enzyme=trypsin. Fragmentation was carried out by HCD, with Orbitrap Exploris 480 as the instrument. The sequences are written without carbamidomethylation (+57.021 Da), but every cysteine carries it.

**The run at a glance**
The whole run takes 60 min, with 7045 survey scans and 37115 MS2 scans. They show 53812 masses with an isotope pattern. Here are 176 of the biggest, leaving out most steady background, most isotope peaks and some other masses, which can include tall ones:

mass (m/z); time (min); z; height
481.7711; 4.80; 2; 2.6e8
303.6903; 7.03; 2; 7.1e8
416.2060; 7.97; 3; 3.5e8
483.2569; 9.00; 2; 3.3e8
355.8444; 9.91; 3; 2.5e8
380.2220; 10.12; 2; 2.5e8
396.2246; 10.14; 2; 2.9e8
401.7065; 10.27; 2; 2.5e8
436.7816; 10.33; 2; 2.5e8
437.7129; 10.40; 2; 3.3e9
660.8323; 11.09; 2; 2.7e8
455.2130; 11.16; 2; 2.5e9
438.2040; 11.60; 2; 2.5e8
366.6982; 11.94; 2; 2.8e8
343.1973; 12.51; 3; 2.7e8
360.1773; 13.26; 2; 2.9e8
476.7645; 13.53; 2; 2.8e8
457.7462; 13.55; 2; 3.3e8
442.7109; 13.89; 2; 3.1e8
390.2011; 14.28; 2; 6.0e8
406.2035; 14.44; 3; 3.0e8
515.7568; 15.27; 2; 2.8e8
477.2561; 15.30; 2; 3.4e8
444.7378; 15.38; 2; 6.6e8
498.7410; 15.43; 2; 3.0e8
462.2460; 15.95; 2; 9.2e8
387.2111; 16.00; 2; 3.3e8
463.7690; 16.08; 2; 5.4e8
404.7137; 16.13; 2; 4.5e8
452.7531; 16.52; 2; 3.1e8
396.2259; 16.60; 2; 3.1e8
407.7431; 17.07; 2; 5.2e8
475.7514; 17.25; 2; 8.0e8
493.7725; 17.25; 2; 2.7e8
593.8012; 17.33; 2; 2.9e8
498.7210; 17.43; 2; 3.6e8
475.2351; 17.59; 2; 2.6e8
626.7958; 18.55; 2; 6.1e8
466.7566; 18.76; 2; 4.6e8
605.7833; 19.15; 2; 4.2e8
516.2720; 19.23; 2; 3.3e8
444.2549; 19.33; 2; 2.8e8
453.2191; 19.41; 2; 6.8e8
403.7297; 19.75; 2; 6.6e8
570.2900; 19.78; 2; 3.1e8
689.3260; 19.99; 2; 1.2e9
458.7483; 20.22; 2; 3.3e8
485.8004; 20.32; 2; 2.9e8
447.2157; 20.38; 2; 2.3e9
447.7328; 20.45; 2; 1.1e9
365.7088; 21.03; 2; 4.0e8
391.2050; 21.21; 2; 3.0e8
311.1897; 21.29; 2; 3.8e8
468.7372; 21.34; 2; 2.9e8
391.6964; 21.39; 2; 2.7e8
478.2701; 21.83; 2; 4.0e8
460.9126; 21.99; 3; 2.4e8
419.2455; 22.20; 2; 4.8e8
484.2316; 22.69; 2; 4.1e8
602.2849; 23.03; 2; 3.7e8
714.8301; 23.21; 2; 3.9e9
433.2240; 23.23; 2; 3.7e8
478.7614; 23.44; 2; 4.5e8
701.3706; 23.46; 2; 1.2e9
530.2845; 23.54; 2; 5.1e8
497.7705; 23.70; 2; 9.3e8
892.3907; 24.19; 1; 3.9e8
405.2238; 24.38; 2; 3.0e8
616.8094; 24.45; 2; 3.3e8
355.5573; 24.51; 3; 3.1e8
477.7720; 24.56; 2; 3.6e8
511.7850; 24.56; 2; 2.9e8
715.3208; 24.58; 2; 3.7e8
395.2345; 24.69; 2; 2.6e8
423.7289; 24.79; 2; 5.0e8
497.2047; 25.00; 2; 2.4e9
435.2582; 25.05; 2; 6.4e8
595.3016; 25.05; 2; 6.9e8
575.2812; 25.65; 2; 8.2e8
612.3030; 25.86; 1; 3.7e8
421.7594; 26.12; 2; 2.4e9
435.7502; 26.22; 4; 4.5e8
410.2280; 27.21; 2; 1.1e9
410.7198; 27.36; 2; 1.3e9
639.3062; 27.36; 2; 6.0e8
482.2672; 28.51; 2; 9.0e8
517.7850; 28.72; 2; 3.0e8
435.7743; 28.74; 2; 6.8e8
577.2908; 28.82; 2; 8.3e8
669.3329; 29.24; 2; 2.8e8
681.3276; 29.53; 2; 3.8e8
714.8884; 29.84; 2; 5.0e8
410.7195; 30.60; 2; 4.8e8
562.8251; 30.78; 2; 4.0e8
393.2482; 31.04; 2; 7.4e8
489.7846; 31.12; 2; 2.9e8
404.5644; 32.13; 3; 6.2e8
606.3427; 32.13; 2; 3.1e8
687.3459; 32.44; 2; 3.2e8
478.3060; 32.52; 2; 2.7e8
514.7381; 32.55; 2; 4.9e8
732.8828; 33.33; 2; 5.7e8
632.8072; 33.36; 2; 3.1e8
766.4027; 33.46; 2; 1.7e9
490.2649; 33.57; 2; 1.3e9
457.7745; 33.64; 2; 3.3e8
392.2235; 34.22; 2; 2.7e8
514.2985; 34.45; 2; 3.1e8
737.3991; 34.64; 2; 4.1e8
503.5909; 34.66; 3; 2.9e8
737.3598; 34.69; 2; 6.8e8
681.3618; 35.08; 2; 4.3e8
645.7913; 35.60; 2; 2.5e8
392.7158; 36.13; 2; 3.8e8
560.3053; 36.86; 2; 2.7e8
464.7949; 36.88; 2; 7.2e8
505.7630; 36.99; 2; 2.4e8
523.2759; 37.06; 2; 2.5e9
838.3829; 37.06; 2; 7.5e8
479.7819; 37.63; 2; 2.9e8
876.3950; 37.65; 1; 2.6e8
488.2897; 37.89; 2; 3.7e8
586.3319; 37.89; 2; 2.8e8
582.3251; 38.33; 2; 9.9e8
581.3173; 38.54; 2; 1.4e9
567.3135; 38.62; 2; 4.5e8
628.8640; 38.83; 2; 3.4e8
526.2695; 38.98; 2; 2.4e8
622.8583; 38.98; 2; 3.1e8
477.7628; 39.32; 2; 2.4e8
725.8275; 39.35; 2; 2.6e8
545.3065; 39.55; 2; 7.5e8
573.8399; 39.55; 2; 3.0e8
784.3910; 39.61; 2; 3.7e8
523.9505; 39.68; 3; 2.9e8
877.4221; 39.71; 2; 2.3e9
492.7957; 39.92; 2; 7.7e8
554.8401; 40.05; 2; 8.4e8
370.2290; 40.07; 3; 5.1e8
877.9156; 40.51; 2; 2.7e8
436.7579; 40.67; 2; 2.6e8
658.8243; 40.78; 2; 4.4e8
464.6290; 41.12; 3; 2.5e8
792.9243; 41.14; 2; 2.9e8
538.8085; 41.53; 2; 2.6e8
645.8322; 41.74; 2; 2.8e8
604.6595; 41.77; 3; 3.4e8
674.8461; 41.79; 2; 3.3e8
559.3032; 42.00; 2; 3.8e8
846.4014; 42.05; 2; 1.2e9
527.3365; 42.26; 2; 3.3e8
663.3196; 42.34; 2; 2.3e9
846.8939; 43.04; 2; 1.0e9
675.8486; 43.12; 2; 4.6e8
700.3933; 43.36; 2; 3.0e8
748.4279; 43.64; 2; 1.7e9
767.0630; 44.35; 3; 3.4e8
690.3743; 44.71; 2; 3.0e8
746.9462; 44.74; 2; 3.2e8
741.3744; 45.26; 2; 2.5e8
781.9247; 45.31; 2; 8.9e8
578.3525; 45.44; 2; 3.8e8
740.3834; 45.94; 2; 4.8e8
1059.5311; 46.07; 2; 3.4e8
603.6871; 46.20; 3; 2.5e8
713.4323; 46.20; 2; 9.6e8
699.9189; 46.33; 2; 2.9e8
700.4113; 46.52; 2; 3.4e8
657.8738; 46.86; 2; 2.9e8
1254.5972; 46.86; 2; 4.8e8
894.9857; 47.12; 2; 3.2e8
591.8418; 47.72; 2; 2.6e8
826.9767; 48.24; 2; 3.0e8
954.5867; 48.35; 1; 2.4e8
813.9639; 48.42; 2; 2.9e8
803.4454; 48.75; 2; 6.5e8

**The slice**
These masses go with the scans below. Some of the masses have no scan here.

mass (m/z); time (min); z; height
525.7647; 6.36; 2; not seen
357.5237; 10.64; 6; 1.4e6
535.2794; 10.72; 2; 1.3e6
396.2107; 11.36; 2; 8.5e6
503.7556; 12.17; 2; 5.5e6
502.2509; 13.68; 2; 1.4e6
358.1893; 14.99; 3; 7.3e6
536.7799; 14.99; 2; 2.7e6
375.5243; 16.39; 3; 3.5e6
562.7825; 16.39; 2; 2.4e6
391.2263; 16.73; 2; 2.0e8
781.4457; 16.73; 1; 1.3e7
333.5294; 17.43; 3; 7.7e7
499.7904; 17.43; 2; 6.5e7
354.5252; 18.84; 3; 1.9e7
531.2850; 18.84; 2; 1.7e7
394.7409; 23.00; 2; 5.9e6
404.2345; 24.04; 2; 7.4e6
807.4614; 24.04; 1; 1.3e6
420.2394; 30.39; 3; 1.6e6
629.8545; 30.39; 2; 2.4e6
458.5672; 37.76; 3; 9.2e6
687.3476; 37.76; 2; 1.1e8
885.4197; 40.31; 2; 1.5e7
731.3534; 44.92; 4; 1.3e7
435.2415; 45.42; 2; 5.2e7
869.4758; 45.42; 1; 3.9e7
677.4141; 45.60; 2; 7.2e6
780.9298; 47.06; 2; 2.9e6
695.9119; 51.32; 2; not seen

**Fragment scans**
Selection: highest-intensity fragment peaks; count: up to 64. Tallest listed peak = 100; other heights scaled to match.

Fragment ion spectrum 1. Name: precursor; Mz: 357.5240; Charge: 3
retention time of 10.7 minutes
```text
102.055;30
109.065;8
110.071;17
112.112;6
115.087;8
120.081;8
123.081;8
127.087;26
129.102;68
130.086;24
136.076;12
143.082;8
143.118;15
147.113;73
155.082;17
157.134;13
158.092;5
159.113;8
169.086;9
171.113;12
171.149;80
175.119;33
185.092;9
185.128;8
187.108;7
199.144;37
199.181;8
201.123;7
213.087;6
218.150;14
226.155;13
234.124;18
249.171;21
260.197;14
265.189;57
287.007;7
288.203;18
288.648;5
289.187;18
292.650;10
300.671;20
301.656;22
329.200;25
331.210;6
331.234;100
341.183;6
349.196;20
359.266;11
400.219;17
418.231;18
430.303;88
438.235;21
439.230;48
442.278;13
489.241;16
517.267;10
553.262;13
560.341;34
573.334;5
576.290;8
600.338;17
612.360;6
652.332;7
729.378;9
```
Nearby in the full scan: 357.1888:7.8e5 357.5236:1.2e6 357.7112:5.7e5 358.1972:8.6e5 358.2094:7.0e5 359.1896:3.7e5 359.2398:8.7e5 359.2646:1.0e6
Leading candidate: DPKPDVEAAK with an M+1 precursor
Confidence: 0.99
Peak identities: 147.11 = y1+, 218.15 = y2+, 289.19 = y3+, 418.23 = y4+, 729.38 = y7+, 213.09 = b2+, 341.18 = b3+, 438.24 = b4+, 553.26 = b5+, 652.33 = b6+, 129.10 = y1-H2O+, 130.09 = y1-NH3+, 201.12 = y2-NH3+, 400.22 = y4-H2O+, 185.09 = a2+, 102.06 = immonium E

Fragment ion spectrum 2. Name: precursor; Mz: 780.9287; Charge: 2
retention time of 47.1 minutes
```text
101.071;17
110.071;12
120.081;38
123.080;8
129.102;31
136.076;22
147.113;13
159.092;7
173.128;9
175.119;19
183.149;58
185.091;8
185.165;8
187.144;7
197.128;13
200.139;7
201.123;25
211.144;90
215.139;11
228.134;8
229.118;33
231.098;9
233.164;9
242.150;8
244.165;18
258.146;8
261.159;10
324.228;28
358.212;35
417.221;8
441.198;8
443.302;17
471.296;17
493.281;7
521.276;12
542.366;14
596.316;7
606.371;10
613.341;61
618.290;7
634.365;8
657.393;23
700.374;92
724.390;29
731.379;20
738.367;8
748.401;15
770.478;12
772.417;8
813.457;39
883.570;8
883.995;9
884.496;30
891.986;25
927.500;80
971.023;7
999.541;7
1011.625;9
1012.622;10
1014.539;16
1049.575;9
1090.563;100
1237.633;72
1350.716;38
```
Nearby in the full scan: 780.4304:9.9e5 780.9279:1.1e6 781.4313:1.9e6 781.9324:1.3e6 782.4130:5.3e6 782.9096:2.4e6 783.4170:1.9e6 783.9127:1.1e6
Leading candidate: LPLFYNLSPVNQR
Confidence: 0.99
Peak identities: 175.12 = y1+, 417.22 = y3+, 613.34 = y5+, 700.37 = y6+, 813.46 = y7+, 927.50 = y8+, 1090.56 = y9+, 1237.63 = y10+, 1350.72 = y11+, 724.39 = y12++, 211.14 = b2+, 324.23 = b3+, 471.30 = b4+, 634.37 = b5+, 748.40 = b6+, 596.32 = y5-NH3+, 731.38 = b6-NH3+, 183.15 = a2+, 443.30 = a4+, 772.42 = p-NH3++, 173.13 = internal LS-CO, 185.09 = internal SP, 197.13 = internal PV, 200.14 = internal NL-CO, 201.12 = internal LS, 228.13 = internal NL, 233.16 = internal LF-CO, 261.16 = internal LF, 358.21 = internal PLF, 521.28 = internal PLFY, 101.07 = immonium Q, 120.08 = immonium F, 136.08 = immonium Y

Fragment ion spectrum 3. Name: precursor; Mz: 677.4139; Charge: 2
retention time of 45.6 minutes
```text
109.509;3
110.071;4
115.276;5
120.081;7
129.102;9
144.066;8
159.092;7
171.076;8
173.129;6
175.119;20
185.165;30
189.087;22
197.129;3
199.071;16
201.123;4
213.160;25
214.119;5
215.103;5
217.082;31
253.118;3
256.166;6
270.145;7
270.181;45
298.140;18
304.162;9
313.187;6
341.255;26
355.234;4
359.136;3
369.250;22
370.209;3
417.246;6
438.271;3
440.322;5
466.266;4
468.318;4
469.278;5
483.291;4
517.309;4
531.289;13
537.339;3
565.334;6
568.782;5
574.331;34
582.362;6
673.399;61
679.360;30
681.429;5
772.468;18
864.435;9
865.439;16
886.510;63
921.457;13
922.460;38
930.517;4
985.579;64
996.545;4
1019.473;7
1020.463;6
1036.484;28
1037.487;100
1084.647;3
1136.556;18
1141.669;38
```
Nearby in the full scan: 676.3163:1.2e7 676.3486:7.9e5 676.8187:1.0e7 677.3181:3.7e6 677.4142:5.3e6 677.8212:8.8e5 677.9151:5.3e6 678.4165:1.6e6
Leading candidate: VLGVVNVVGSAIAR
Confidence: 0.99
Peak identities: 175.12 = y1+, 517.31 = y5+, 574.33 = y6+, 673.40 = y7+, 772.47 = y8+, 886.51 = y9+, 985.58 = y10+, 1084.65 = y11+, 1141.67 = y12+, 213.16 = b2+, 270.18 = b3+, 369.25 = b4+, 468.32 = b5+, 582.36 = b6+, 681.43 = b7+, 565.33 = b6-NH3+, 185.17 = a2+, 341.26 = a4+, 440.32 = a5+, 214.12 = internal VN, 256.17 = internal GVV, 313.19 = internal VVN, 370.21 = internal GVVN

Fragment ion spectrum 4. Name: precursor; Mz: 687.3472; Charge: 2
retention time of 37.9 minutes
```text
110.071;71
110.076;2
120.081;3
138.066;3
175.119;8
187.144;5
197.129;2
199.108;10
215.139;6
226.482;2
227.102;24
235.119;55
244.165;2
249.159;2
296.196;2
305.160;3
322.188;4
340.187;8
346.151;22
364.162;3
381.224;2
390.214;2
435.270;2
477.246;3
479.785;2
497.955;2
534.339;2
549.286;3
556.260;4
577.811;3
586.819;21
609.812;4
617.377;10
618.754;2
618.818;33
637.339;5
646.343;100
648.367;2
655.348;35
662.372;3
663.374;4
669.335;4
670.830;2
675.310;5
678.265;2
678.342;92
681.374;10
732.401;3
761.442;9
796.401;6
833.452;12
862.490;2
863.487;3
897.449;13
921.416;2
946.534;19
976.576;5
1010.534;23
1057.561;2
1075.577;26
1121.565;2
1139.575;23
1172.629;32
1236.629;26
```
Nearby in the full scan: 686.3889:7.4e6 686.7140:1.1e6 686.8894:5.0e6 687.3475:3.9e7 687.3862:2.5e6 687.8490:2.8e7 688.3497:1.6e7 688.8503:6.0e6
Leading candidate: HPELTDM(ox)VIFR
Confidence: 0.99
Peak identities: 175.12 = y1+, 322.19 = y2+, 435.27 = y3+, 534.34 = y4+, 681.37 = y5+, 796.40 = y6+, 897.45 = y7+, 1010.53 = y8+, 1139.58 = y9+, 1236.63 = y10+, 618.82 = y10++, 235.12 = b2+, 364.16 = b3+, 477.25 = b4+, 305.16 = y2-NH3+, 617.38 = y5-CH4SO+, 732.40 = y6-CH4SO+, 833.45 = y7-CH4SO+, 946.53 = y8-CH4SO+, 1075.58 = y9-CH4SO+, 1121.57 = y9-H2O+, 1172.63 = y10-CH4SO+, 586.82 = y10-CH4SO++, 609.81 = y10-H2O++, 346.15 = b3-H2O+, 675.31 = b6-H2O+, 921.42 = b8-H2O+, 655.35 = p-CH4SO++, 678.34 = p-H2O++, 187.14 = internal LT-CO, 197.13 = internal LT-H2O, 199.11 = internal PE-CO, 215.14 = internal LT, 227.10 = internal PE, 340.19 = internal PEL, 556.26 = internal PELTD, 110.07 = immonium H, 120.08 = immonium F

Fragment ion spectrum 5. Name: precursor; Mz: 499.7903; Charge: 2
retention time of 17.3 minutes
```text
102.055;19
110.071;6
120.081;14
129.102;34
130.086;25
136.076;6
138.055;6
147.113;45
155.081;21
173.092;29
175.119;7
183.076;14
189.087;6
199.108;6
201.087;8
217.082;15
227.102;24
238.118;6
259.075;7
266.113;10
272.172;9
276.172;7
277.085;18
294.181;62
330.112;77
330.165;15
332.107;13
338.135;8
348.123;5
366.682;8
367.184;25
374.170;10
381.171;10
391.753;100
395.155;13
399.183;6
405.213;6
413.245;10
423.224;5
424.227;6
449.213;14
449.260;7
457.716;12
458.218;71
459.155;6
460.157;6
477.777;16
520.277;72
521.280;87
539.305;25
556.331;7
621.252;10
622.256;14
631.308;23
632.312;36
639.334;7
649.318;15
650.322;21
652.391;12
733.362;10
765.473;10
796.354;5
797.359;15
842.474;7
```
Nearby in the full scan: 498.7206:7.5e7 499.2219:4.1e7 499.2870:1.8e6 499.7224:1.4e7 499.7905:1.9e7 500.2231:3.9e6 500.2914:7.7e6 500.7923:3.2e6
Leading candidate: TDLIQRPR
Confidence: 0.99
Peak identities: 175.12 = y1+, 272.17 = y2+, 556.33 = y4+, 391.75 = y6++, 449.26 = y7++, 217.08 = b2+, 330.17 = b3+, 539.31 = y4-NH3+, 652.39 = y5-NH3+, 765.47 = y6-NH3+, 189.09 = a2+
Probable second peptide in the scan: EAM(ox)EPEFK (2+), giving 147.11 = y1+, 201.09 = b2+, 294.18 = y2+, 348.12 = b3+, 423.22 = y3+, 520.28 = y4+, 649.32 = y5+, 796.35 = y6+

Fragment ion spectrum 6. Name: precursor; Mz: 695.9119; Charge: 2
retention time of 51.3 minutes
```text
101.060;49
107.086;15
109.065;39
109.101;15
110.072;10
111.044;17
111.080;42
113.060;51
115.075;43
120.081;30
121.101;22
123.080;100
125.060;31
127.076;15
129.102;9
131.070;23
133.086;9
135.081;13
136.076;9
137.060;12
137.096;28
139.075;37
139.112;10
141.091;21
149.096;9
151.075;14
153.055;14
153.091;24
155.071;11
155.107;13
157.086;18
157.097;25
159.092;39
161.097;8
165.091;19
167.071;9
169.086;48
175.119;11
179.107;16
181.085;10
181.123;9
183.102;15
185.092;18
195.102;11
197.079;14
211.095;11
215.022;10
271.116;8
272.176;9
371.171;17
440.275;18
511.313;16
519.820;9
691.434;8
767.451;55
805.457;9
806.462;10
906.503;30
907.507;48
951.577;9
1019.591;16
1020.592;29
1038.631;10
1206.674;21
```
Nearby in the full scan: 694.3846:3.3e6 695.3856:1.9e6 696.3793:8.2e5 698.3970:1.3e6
Leading candidate: not identified

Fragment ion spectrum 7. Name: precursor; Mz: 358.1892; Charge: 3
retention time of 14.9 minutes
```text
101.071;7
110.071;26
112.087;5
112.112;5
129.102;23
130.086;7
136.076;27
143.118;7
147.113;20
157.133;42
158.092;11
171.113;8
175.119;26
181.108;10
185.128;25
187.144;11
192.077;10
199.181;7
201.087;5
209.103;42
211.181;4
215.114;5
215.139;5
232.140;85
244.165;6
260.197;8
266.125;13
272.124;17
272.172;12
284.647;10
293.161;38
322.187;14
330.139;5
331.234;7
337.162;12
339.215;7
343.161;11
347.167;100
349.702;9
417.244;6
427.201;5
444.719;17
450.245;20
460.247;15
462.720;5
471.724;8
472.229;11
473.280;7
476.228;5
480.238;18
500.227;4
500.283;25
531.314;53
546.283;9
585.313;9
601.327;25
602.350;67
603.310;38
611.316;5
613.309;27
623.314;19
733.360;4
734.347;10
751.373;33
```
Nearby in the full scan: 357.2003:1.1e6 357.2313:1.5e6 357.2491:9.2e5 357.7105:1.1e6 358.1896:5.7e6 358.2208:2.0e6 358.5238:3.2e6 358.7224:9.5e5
Leading candidate: LAHQYIDGR
Confidence: 0.99
Peak identities: 175.12 = y1+, 232.14 = y2+, 347.17 = y3+, 460.25 = y4+, 623.31 = y5+, 751.37 = y6+, 444.72 = y7++, 480.24 = y8++, 185.13 = b2+, 322.19 = b3+, 450.25 = b4+, 613.31 = b5+, 158.09 = y1-NH3+, 215.11 = y2-NH3+, 330.14 = y3-NH3+, 733.36 = y6-H2O+, 734.35 = y6-NH3+, 471.72 = y8-NH3++, 157.13 = a2+, 585.31 = a5+, 181.11 = internal AH-CO, 209.10 = internal AH, 266.13 = internal HQ, 337.16 = internal AHQ, 500.23 = internal AHQY, 101.07 = immonium Q, 110.07 = immonium H, 112.09 = immonium R-NH3, 136.08 = immonium Y

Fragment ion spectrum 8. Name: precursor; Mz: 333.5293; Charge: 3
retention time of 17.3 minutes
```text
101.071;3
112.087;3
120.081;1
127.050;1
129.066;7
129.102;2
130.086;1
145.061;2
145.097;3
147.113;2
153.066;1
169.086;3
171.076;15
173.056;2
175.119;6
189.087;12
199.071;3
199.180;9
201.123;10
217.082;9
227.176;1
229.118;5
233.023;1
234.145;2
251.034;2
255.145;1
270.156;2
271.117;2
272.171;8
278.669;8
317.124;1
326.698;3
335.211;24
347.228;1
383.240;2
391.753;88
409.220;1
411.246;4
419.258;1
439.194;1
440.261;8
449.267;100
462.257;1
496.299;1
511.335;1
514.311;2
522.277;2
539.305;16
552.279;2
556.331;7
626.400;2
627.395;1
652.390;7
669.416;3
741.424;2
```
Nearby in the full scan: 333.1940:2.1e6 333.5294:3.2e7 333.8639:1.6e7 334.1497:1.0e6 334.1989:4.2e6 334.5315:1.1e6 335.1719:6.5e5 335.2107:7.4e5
Same neutral mass as scan 5, in a different charge state and at about the same time. Recurring here: scan 5's b2+, y1+, y2+, y4+, y6++ and y7++.
Leading candidate: TDLIQRPR
Confidence: 0.99
Peak identities: 175.12 = y1+, 272.17 = y2+, 556.33 = y4+, 278.67 = y4++, 669.42 = y5+, 335.21 = y5++, 391.75 = y6++, 449.27 = y7++, 217.08 = b2+, 255.15 = y2-NH3+, 411.25 = y3-NH3+, 539.31 = y4-NH3+, 270.16 = y4-NH3++, 652.39 = y5-NH3+, 326.70 = y5-NH3++, 383.24 = y6-NH3++, 440.26 = y7-H2O++, 199.07 = b2-H2O+, 189.09 = a2+, 199.18 = internal LI-CO, 201.12 = internal DL-CO, 227.18 = internal LI, 229.12 = internal DL, 511.34 = internal LIQR, 101.07 = immonium Q, 112.09 = immonium R-NH3

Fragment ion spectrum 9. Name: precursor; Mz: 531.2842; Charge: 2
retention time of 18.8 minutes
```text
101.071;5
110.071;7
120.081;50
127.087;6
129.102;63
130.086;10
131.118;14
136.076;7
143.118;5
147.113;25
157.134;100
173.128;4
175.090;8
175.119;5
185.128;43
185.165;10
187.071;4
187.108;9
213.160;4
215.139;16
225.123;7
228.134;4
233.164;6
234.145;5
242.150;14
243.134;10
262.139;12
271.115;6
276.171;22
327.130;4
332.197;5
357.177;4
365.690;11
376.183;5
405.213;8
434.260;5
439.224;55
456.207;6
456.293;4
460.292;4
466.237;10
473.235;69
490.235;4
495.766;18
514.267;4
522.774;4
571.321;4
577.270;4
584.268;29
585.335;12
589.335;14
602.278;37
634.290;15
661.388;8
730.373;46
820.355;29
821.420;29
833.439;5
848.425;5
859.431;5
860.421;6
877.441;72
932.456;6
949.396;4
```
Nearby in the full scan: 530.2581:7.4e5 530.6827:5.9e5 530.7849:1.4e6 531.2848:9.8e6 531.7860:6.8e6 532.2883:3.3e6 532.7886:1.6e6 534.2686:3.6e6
Leading candidate: ALFKEPNDK
Confidence: 0.99
Peak identities: 147.11 = y1+, 262.14 = y2+, 376.18 = y3+, 473.24 = y4+, 602.28 = y5+, 730.37 = y6+, 365.69 = y6++, 877.44 = y7+, 439.22 = y7++, 495.77 = y8++, 185.13 = b2+, 332.20 = b3+, 460.29 = b4+, 589.34 = b5+, 129.10 = y1-H2O+, 130.09 = y1-NH3+, 456.21 = y4-NH3+, 584.27 = y5-H2O+, 357.18 = y6-NH3++, 859.43 = y7-H2O+, 860.42 = y7-NH3+, 571.32 = b5-H2O+, 157.13 = a2+, 522.77 = p-NH3++, 276.17 = internal FK, 327.13 = internal PND, 405.21 = internal FKE, 120.08 = immonium F

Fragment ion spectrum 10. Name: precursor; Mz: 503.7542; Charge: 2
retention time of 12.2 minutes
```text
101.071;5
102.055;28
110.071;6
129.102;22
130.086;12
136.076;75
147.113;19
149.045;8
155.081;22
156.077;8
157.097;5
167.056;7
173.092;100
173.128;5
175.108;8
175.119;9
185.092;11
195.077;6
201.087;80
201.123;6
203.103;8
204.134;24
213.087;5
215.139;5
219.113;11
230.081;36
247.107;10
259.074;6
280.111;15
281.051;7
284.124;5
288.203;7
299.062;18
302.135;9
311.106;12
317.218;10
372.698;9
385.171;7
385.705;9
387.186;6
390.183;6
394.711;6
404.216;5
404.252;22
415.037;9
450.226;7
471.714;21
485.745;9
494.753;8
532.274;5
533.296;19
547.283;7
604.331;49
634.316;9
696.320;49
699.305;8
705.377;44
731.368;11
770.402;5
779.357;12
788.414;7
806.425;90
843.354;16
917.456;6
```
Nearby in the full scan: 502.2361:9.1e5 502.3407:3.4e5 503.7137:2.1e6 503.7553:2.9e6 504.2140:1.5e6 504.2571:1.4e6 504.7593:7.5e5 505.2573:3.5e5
Leading candidate: AETTAESLGK
Confidence: 0.99
Peak identities: 147.11 = y1+, 204.13 = y2+, 317.22 = y3+, 404.25 = y4+, 533.30 = y5+, 604.33 = y6+, 705.38 = y7+, 806.43 = y8+, 201.09 = b2+, 302.14 = b3+, 129.10 = y1-H2O+, 130.09 = y1-NH3+, 788.41 = y8-H2O+, 394.71 = y8-H2O++, 917.46 = y9-H2O+, 284.12 = b3-H2O+, 385.17 = b4-H2O+, 173.09 = a2+, 494.75 = p-H2O++, 173.13 = internal SL-CO, 175.11 = internal TT-CO, 185.09 = internal TT-H2O, 201.12 = internal SL, 203.10 = internal TT, 387.19 = internal ESLG, 102.06 = immonium E

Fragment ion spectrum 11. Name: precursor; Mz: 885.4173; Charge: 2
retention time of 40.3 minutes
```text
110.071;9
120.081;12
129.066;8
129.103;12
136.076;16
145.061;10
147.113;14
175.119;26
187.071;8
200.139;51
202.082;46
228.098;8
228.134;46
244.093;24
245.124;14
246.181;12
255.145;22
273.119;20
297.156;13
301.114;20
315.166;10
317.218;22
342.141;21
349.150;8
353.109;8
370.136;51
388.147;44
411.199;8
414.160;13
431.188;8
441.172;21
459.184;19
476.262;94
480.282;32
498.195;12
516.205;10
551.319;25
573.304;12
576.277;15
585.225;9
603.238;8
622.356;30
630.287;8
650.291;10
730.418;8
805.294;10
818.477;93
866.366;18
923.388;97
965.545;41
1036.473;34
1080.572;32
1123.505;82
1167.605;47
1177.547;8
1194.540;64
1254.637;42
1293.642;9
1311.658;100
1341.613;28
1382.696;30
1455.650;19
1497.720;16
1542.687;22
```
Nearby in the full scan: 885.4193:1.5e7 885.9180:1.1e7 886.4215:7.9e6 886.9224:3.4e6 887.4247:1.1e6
Leading candidate: SGGADAGSSDFPVAAYAVK
Confidence: 0.99
Peak identities: 147.11 = y1+, 246.18 = y2+, 317.22 = y3+, 480.28 = y4+, 551.32 = y5+, 622.36 = y6+, 818.48 = y8+, 965.55 = y9+, 1080.57 = y10+, 1167.61 = y11+, 1254.64 = y12+, 1311.66 = y13+, 1382.70 = y14+, 1497.72 = y15+, 145.06 = b2+, 202.08 = b3+, 273.12 = b4+, 388.15 = b5+, 459.18 = b6+, 516.21 = b7+, 603.24 = b8+, 805.29 = b10+, 129.10 = y1-H2O+, 1293.64 = y13-H2O+, 370.14 = b5-H2O+, 441.17 = b6-H2O+, 498.20 = b7-H2O+, 585.23 = b8-H2O+, 245.12 = a4+, 431.19 = a6+, 129.07 = internal GA, 187.07 = internal AD, 244.09 = internal GAD, 301.11 = internal GGAD, 573.30 = internal PVAAYA, 120.08 = immonium F, 136.08 = immonium Y

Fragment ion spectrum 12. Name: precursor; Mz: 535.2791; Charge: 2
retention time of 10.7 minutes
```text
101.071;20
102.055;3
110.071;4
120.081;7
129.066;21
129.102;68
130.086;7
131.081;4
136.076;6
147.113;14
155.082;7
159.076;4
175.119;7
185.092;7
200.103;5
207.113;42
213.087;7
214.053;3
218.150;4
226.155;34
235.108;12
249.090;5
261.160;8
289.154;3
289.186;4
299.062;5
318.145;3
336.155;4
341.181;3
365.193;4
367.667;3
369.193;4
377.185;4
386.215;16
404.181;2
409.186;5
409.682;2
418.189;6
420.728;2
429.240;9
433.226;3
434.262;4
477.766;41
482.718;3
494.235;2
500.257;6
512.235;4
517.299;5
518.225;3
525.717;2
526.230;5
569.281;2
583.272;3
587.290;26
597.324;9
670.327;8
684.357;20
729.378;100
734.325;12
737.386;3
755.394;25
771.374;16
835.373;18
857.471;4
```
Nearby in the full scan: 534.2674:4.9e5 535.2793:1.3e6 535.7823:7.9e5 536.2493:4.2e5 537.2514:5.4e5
Leading candidate: DPKPDVEAAK
Confidence: 0.99
Peak identities: 147.11 = y1+, 218.15 = y2+, 289.19 = y3+, 517.30 = y5+, 729.38 = y7+, 365.19 = y7++, 857.47 = y8+, 429.24 = y8++, 477.77 = y9++, 213.09 = b2+, 341.18 = b3+, 129.10 = y1-H2O+, 130.09 = y1-NH3+, 420.73 = y8-NH3++, 185.09 = a2+, 512.24 = internal PDVEA, 583.27 = internal PDVEAA, 102.06 = immonium E
Probable second peptide in the scan: SFTM(ox)SNPNR (2+), giving 175.12 = y1+, 235.11 = b2+, 336.16 = b3+, 386.22 = y3+, 500.26 = y4+, 587.29 = y5+, 734.33 = y6+, 835.37 = y7+

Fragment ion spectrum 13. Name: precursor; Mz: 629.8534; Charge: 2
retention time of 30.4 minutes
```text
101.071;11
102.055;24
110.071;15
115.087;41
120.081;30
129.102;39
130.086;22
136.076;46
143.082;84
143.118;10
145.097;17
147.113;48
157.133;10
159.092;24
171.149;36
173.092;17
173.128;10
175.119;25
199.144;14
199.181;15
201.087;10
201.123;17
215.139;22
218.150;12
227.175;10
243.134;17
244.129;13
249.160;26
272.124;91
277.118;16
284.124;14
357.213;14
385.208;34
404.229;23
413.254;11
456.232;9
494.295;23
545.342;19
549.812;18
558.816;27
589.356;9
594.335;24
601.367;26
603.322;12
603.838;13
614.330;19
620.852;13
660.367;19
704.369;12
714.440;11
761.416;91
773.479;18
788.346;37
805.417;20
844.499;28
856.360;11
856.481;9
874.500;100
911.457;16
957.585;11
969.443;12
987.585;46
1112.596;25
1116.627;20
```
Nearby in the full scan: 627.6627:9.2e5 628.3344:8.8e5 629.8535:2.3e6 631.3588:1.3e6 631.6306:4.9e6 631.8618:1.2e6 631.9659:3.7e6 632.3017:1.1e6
Leading candidate: AAELLTDRLEK
Confidence: 0.99
Peak identities: 147.11 = y1+, 545.34 = y4+, 660.37 = y5+, 761.42 = y6+, 874.50 = y7+, 987.59 = y8+, 494.30 = y8++, 1116.63 = y9+, 558.82 = y9++, 594.34 = y10++, 143.08 = b2+, 272.12 = b3+, 385.21 = b4+, 1112.60 = b10+, 129.10 = y1-H2O+, 130.09 = y1-NH3+, 549.81 = y9-H2O++, 115.09 = a2+, 244.13 = a3+, 357.21 = a4+, 620.85 = p-H2O++, 173.09 = internal AE-CO, 199.18 = internal LL-CO, 201.09 = internal AE, 215.14 = internal LT, 227.18 = internal LL, 243.13 = internal EL, 102.06 = immonium E

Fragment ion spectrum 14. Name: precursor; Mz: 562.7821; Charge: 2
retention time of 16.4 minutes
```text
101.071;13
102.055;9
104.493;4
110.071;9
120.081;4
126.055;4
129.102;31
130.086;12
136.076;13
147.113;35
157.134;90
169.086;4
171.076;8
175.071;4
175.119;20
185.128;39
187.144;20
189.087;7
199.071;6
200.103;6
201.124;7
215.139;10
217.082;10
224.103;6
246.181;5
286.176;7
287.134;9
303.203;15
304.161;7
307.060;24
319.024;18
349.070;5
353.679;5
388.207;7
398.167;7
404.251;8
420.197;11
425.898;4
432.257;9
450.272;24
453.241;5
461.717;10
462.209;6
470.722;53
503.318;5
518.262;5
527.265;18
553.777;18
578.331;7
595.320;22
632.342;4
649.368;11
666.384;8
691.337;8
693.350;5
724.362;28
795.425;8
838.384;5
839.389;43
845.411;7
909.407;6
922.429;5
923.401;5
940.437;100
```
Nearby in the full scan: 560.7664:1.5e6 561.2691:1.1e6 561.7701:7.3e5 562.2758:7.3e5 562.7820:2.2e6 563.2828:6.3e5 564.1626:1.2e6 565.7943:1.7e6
Leading candidate: ALTDEYKER
Confidence: 0.99
Peak identities: 175.12 = y1+, 304.16 = y2+, 432.26 = y3+, 595.32 = y4+, 724.36 = y5+, 839.39 = y6+, 420.20 = y6++, 940.44 = y7+, 470.72 = y7++, 527.27 = y8++, 185.13 = b2+, 286.18 = b3+, 287.13 = y2-NH3+, 353.68 = y5-H2O++, 922.43 = y7-H2O+, 461.72 = y7-H2O++, 462.21 = y7-NH3++, 518.26 = y8-H2O++, 157.13 = a2+, 553.78 = p-H2O++, 187.14 = internal LT-CO, 189.09 = internal TD-CO, 199.07 = internal TD-H2O, 215.14 = internal LT, 217.08 = internal TD, 102.06 = immonium E, 136.08 = immonium Y

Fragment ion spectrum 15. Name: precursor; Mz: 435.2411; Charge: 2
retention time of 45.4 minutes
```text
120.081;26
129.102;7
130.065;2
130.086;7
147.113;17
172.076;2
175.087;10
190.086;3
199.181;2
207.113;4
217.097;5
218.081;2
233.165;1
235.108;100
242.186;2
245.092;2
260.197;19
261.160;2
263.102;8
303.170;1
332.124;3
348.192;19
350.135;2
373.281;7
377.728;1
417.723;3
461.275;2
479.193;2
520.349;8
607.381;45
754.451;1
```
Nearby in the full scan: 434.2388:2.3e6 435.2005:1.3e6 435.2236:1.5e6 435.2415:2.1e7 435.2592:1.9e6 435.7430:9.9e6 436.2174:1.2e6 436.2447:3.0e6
Leading candidate: DFSFIIK
Confidence: 0.99
Peak identities: 147.11 = y1+, 260.20 = y2+, 373.28 = y3+, 520.35 = y4+, 607.38 = y5+, 754.45 = y6+, 377.73 = y6++, 263.10 = b2+, 350.14 = b3+, 129.10 = y1-H2O+, 130.09 = y1-NH3+, 242.19 = y2-H2O+, 245.09 = b2-H2O+, 332.12 = b3-H2O+, 479.19 = b4-H2O+, 235.11 = a2+, 233.17 = internal FI-CO, 261.16 = internal FI, 348.19 = internal SFI, 461.28 = internal SFII, 120.08 = immonium F

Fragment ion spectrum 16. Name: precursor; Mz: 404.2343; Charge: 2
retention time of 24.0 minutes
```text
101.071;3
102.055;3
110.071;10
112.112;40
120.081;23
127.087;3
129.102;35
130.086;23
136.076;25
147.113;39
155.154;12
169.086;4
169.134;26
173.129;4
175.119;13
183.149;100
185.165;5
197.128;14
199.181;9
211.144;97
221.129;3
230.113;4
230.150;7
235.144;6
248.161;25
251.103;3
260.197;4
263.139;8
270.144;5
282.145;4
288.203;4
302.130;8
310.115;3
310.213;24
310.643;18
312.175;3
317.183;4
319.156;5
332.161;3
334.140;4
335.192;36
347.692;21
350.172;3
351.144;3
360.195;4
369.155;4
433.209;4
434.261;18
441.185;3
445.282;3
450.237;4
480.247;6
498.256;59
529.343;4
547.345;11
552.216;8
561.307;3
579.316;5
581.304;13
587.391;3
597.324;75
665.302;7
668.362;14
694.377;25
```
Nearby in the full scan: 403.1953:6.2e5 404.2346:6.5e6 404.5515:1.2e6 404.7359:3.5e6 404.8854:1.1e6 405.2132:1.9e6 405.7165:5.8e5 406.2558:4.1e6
Leading candidate: (+26)-LAVYSTK
Confidence: 0.85
Peak identities: 147.11 = y1+, 248.16 = y2+, 335.19 = y3+, 498.26 = y4+, 597.32 = y5+, 668.36 = y6+, 211.14 = b2+, 310.21 = b3+, 129.10 = y1-H2O+, 130.09 = y1-NH3+, 230.15 = y2-H2O+, 317.18 = y3-H2O+, 480.25 = y4-H2O+, 579.32 = y5-H2O+, 112.11 = a1+, 183.15 = a2+, 235.14 = internal VY-CO, 251.10 = internal YS, 263.14 = internal VY, 332.16 = internal VYS-H2O, 350.17 = internal VYS, 136.08 = immonium Y

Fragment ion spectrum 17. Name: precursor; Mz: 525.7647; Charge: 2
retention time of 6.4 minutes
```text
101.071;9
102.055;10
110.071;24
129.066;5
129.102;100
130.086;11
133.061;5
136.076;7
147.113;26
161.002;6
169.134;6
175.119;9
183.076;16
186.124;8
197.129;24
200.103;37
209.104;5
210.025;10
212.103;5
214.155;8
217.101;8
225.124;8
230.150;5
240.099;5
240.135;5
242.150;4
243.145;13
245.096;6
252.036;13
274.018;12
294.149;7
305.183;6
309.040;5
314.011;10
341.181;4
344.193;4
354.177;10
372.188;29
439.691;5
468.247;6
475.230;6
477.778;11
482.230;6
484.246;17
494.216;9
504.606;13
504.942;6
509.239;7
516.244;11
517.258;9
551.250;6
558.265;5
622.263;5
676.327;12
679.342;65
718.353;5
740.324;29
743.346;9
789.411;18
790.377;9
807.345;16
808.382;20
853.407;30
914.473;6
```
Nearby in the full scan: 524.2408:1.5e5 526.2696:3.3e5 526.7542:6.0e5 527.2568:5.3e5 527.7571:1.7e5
Leading candidate: GGKEPNYSAK
Confidence: 0.99
Peak identities: 147.11 = y1+, 305.18 = y3+, 468.25 = y4+, 679.34 = y6+, 808.38 = y7+, 243.15 = b3+, 372.19 = b4+, 129.10 = y1-H2O+, 130.09 = y1-NH3+, 790.38 = y7-H2O+, 354.18 = b4-H2O+, 344.19 = a4+, 102.06 = immonium E, 136.08 = immonium Y

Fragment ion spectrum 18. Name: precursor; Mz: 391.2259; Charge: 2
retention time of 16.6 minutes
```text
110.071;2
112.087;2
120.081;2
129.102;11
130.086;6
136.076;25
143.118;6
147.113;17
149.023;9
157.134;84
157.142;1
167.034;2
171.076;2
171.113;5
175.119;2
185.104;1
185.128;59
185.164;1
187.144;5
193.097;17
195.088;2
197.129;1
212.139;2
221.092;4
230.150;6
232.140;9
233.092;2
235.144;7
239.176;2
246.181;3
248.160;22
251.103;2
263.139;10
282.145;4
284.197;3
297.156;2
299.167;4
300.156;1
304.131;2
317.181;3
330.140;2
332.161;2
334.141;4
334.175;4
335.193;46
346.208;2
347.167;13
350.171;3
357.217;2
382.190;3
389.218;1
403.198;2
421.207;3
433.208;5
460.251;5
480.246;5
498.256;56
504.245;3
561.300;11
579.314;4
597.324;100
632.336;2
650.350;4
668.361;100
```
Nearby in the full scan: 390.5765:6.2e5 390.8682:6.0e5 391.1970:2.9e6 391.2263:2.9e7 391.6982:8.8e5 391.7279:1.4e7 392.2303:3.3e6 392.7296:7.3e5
Against scan 16, the neutral mass is about 26.02 Da lighter. Recurring here: scan 16's y1+, y2+, y3+, y4+, y5+ and y6+. Shifted by that mass: that scan's b2+ to 185.13, b3+ to 284.20.
Leading candidate: LAVYSTK
Confidence: 0.99
Peak identities: 147.11 = y1+, 248.16 = y2+, 335.19 = y3+, 498.26 = y4+, 597.32 = y5+, 299.17 = y5++, 668.36 = y6+, 185.13 = b2+, 284.20 = b3+, 129.10 = y1-H2O+, 130.09 = y1-NH3+, 230.15 = y2-H2O+, 317.18 = y3-H2O+, 480.25 = y4-H2O+, 579.31 = y5-H2O+, 650.35 = y6-H2O+, 157.13 = a2+, 143.12 = internal AV-CO, 171.11 = internal AV, 233.09 = internal YS-H2O, 235.14 = internal VY-CO, 251.10 = internal YS, 263.14 = internal VY, 332.16 = internal VYS-H2O, 334.18 = internal AVY, 350.17 = internal VYS, 421.21 = internal AVYS, 136.08 = immonium Y

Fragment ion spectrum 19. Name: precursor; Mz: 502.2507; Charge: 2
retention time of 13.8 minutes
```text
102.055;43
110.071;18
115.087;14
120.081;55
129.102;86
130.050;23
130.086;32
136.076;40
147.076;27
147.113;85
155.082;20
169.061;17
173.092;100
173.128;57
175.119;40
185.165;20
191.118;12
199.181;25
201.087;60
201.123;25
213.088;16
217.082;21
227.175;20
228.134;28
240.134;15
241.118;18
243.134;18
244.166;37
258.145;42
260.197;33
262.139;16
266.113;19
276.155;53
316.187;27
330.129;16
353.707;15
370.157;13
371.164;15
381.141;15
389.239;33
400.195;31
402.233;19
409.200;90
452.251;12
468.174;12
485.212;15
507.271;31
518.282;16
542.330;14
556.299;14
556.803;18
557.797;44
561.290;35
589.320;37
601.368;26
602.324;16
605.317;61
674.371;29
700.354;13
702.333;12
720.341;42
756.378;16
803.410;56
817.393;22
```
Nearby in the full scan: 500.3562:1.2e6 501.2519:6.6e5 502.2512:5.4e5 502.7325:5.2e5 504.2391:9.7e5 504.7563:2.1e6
Leading candidate: AEELSETPK
Confidence: 0.80
Peak identities: 147.11 = y1+, 244.17 = y2+, 561.29 = y5+, 674.37 = y6+, 803.41 = y7+, 201.09 = b2+, 330.13 = b3+, 129.10 = y1-H2O+, 130.09 = y1-NH3+, 173.09 = a2+, 102.06 = immonium E

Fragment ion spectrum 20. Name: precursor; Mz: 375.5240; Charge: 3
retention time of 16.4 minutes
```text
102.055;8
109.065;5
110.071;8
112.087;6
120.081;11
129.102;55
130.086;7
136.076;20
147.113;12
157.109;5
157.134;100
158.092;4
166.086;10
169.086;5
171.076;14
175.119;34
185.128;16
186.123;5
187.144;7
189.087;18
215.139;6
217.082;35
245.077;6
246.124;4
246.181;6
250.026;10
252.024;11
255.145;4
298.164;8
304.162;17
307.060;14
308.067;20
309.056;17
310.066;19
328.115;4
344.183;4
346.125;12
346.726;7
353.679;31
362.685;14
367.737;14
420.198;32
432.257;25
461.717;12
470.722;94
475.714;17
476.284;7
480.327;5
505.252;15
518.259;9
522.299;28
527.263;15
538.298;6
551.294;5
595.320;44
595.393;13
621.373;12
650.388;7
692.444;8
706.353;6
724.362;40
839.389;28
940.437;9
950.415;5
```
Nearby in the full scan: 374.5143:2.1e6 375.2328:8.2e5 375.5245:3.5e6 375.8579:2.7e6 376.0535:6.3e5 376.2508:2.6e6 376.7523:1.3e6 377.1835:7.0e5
The same neutral mass as scan 14, at another charge and at about the same time. Shared peaks include scan 14's y3+, y4+, y5+, y6+, y6++, y7+, y7++ and y8++.
Leading candidate: ALTDEYKER
Confidence: 0.99
Peak identities: 175.12 = y1+, 304.16 = y2+, 432.26 = y3+, 595.32 = y4+, 298.16 = y4++, 724.36 = y5+, 362.69 = y5++, 839.39 = y6+, 420.20 = y6++, 940.44 = y7+, 470.72 = y7++, 527.26 = y8++, 185.13 = b2+, 157.11 = y1-H2O+, 158.09 = y1-NH3+, 706.35 = y5-H2O+, 353.68 = y5-H2O++, 461.72 = y7-H2O++, 518.26 = y8-H2O++, 157.13 = a2+, 187.14 = internal LT-CO, 189.09 = internal TD-CO, 215.14 = internal LT, 217.08 = internal TD, 245.08 = internal DE, 328.12 = internal TDE-H2O, 346.13 = internal TDE, 102.06 = immonium E, 112.09 = immonium R-NH3, 136.08 = immonium Y

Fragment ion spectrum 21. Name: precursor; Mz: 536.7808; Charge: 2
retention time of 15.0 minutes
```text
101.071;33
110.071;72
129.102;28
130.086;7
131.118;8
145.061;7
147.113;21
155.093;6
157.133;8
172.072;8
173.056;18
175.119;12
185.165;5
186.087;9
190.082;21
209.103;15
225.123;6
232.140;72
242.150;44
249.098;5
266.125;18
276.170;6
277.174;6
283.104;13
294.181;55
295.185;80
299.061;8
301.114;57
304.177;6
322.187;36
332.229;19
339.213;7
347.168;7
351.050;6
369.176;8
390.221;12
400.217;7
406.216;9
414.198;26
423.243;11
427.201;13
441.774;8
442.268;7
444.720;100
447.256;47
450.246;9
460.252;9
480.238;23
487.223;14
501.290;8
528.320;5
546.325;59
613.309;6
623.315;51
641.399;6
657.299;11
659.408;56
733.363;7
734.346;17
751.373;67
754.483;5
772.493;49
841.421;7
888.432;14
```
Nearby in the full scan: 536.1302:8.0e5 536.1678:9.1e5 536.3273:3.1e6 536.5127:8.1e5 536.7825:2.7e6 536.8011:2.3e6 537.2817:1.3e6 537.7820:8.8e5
The same neutral mass as scan 7, at another charge and at about the same time. Shared peaks include scan 7's y1+, y2+, y3+, y4+, y5+, y6+, y7++ and y8++.
Leading candidate: LAHQYIDGR
Confidence: 0.99
Peak identities: 175.12 = y1+, 232.14 = y2+, 347.17 = y3+, 460.25 = y4+, 623.32 = y5+, 751.37 = y6+, 888.43 = y7+, 444.72 = y7++, 480.24 = y8++, 322.19 = b3+, 450.25 = b4+, 613.31 = b5+, 841.42 = b7+, 733.36 = y6-H2O+, 734.35 = y6-NH3+, 304.18 = b3-H2O+, 157.13 = a2+, 101.07 = immonium Q, 110.07 = immonium H

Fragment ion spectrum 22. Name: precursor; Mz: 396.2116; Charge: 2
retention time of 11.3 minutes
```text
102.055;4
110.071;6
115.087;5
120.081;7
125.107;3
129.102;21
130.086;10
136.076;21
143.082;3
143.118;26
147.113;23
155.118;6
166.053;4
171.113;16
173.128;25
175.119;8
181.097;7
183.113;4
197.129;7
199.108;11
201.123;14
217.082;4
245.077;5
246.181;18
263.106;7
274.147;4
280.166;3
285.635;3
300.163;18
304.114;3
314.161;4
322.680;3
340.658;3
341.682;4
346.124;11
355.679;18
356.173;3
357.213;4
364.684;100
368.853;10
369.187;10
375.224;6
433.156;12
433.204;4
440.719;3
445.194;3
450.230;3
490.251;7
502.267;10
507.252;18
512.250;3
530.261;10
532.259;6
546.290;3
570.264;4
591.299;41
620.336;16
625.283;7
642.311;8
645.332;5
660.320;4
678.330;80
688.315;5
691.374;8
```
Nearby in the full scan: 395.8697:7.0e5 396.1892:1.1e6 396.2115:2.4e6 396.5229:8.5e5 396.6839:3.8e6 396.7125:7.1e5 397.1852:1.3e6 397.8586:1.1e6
Leading candidate: LSTDEVK
Confidence: 0.99
Peak identities: 147.11 = y1+, 246.18 = y2+, 375.22 = y3+, 490.25 = y4+, 591.30 = y5+, 678.33 = y6+, 201.12 = b2+, 129.10 = y1-H2O+, 130.09 = y1-NH3+, 357.21 = y3-H2O+, 660.32 = y6-H2O+, 183.11 = b2-H2O+, 173.13 = a2+, 304.11 = internal STD, 346.12 = internal TDE, 433.16 = internal STDE, 445.19 = internal TDEV, 102.06 = immonium E

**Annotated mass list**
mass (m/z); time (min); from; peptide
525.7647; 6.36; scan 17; GGKEPNYSAK
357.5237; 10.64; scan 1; DPKPDVEAAK with an M+1 precursor
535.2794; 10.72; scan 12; DPKPDVEAAK
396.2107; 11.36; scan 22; LSTDEVK
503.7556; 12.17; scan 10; AETTAESLGK
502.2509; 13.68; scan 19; AEELSETPK (uncertain)
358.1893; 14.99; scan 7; LAHQYIDGR
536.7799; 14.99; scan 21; LAHQYIDGR
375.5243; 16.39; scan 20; ALTDEYKER
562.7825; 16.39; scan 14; ALTDEYKER
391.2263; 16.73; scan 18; LAVYSTK
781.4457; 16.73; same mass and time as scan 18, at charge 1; LAVYSTK
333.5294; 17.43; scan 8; TDLIQRPR
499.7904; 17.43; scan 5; TDLIQRPR
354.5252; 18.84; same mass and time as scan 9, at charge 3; ALFKEPNDK
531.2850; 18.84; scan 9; ALFKEPNDK
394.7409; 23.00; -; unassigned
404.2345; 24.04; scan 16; (+26)-LAVYSTK
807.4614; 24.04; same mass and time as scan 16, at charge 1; (+26)-LAVYSTK
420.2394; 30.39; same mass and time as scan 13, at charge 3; AAELLTDRLEK
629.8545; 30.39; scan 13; AAELLTDRLEK
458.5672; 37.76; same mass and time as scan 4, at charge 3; HPELTDM(ox)VIFR
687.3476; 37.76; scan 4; HPELTDM(ox)VIFR
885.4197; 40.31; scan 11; SGGADAGSSDFPVAAYAVK
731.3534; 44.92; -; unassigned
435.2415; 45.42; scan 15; DFSFIIK
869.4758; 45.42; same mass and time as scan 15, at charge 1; DFSFIIK
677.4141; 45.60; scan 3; VLGVVNVVGSAIAR
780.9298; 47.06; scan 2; LPLFYNLSPVNQR
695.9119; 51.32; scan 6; unassigned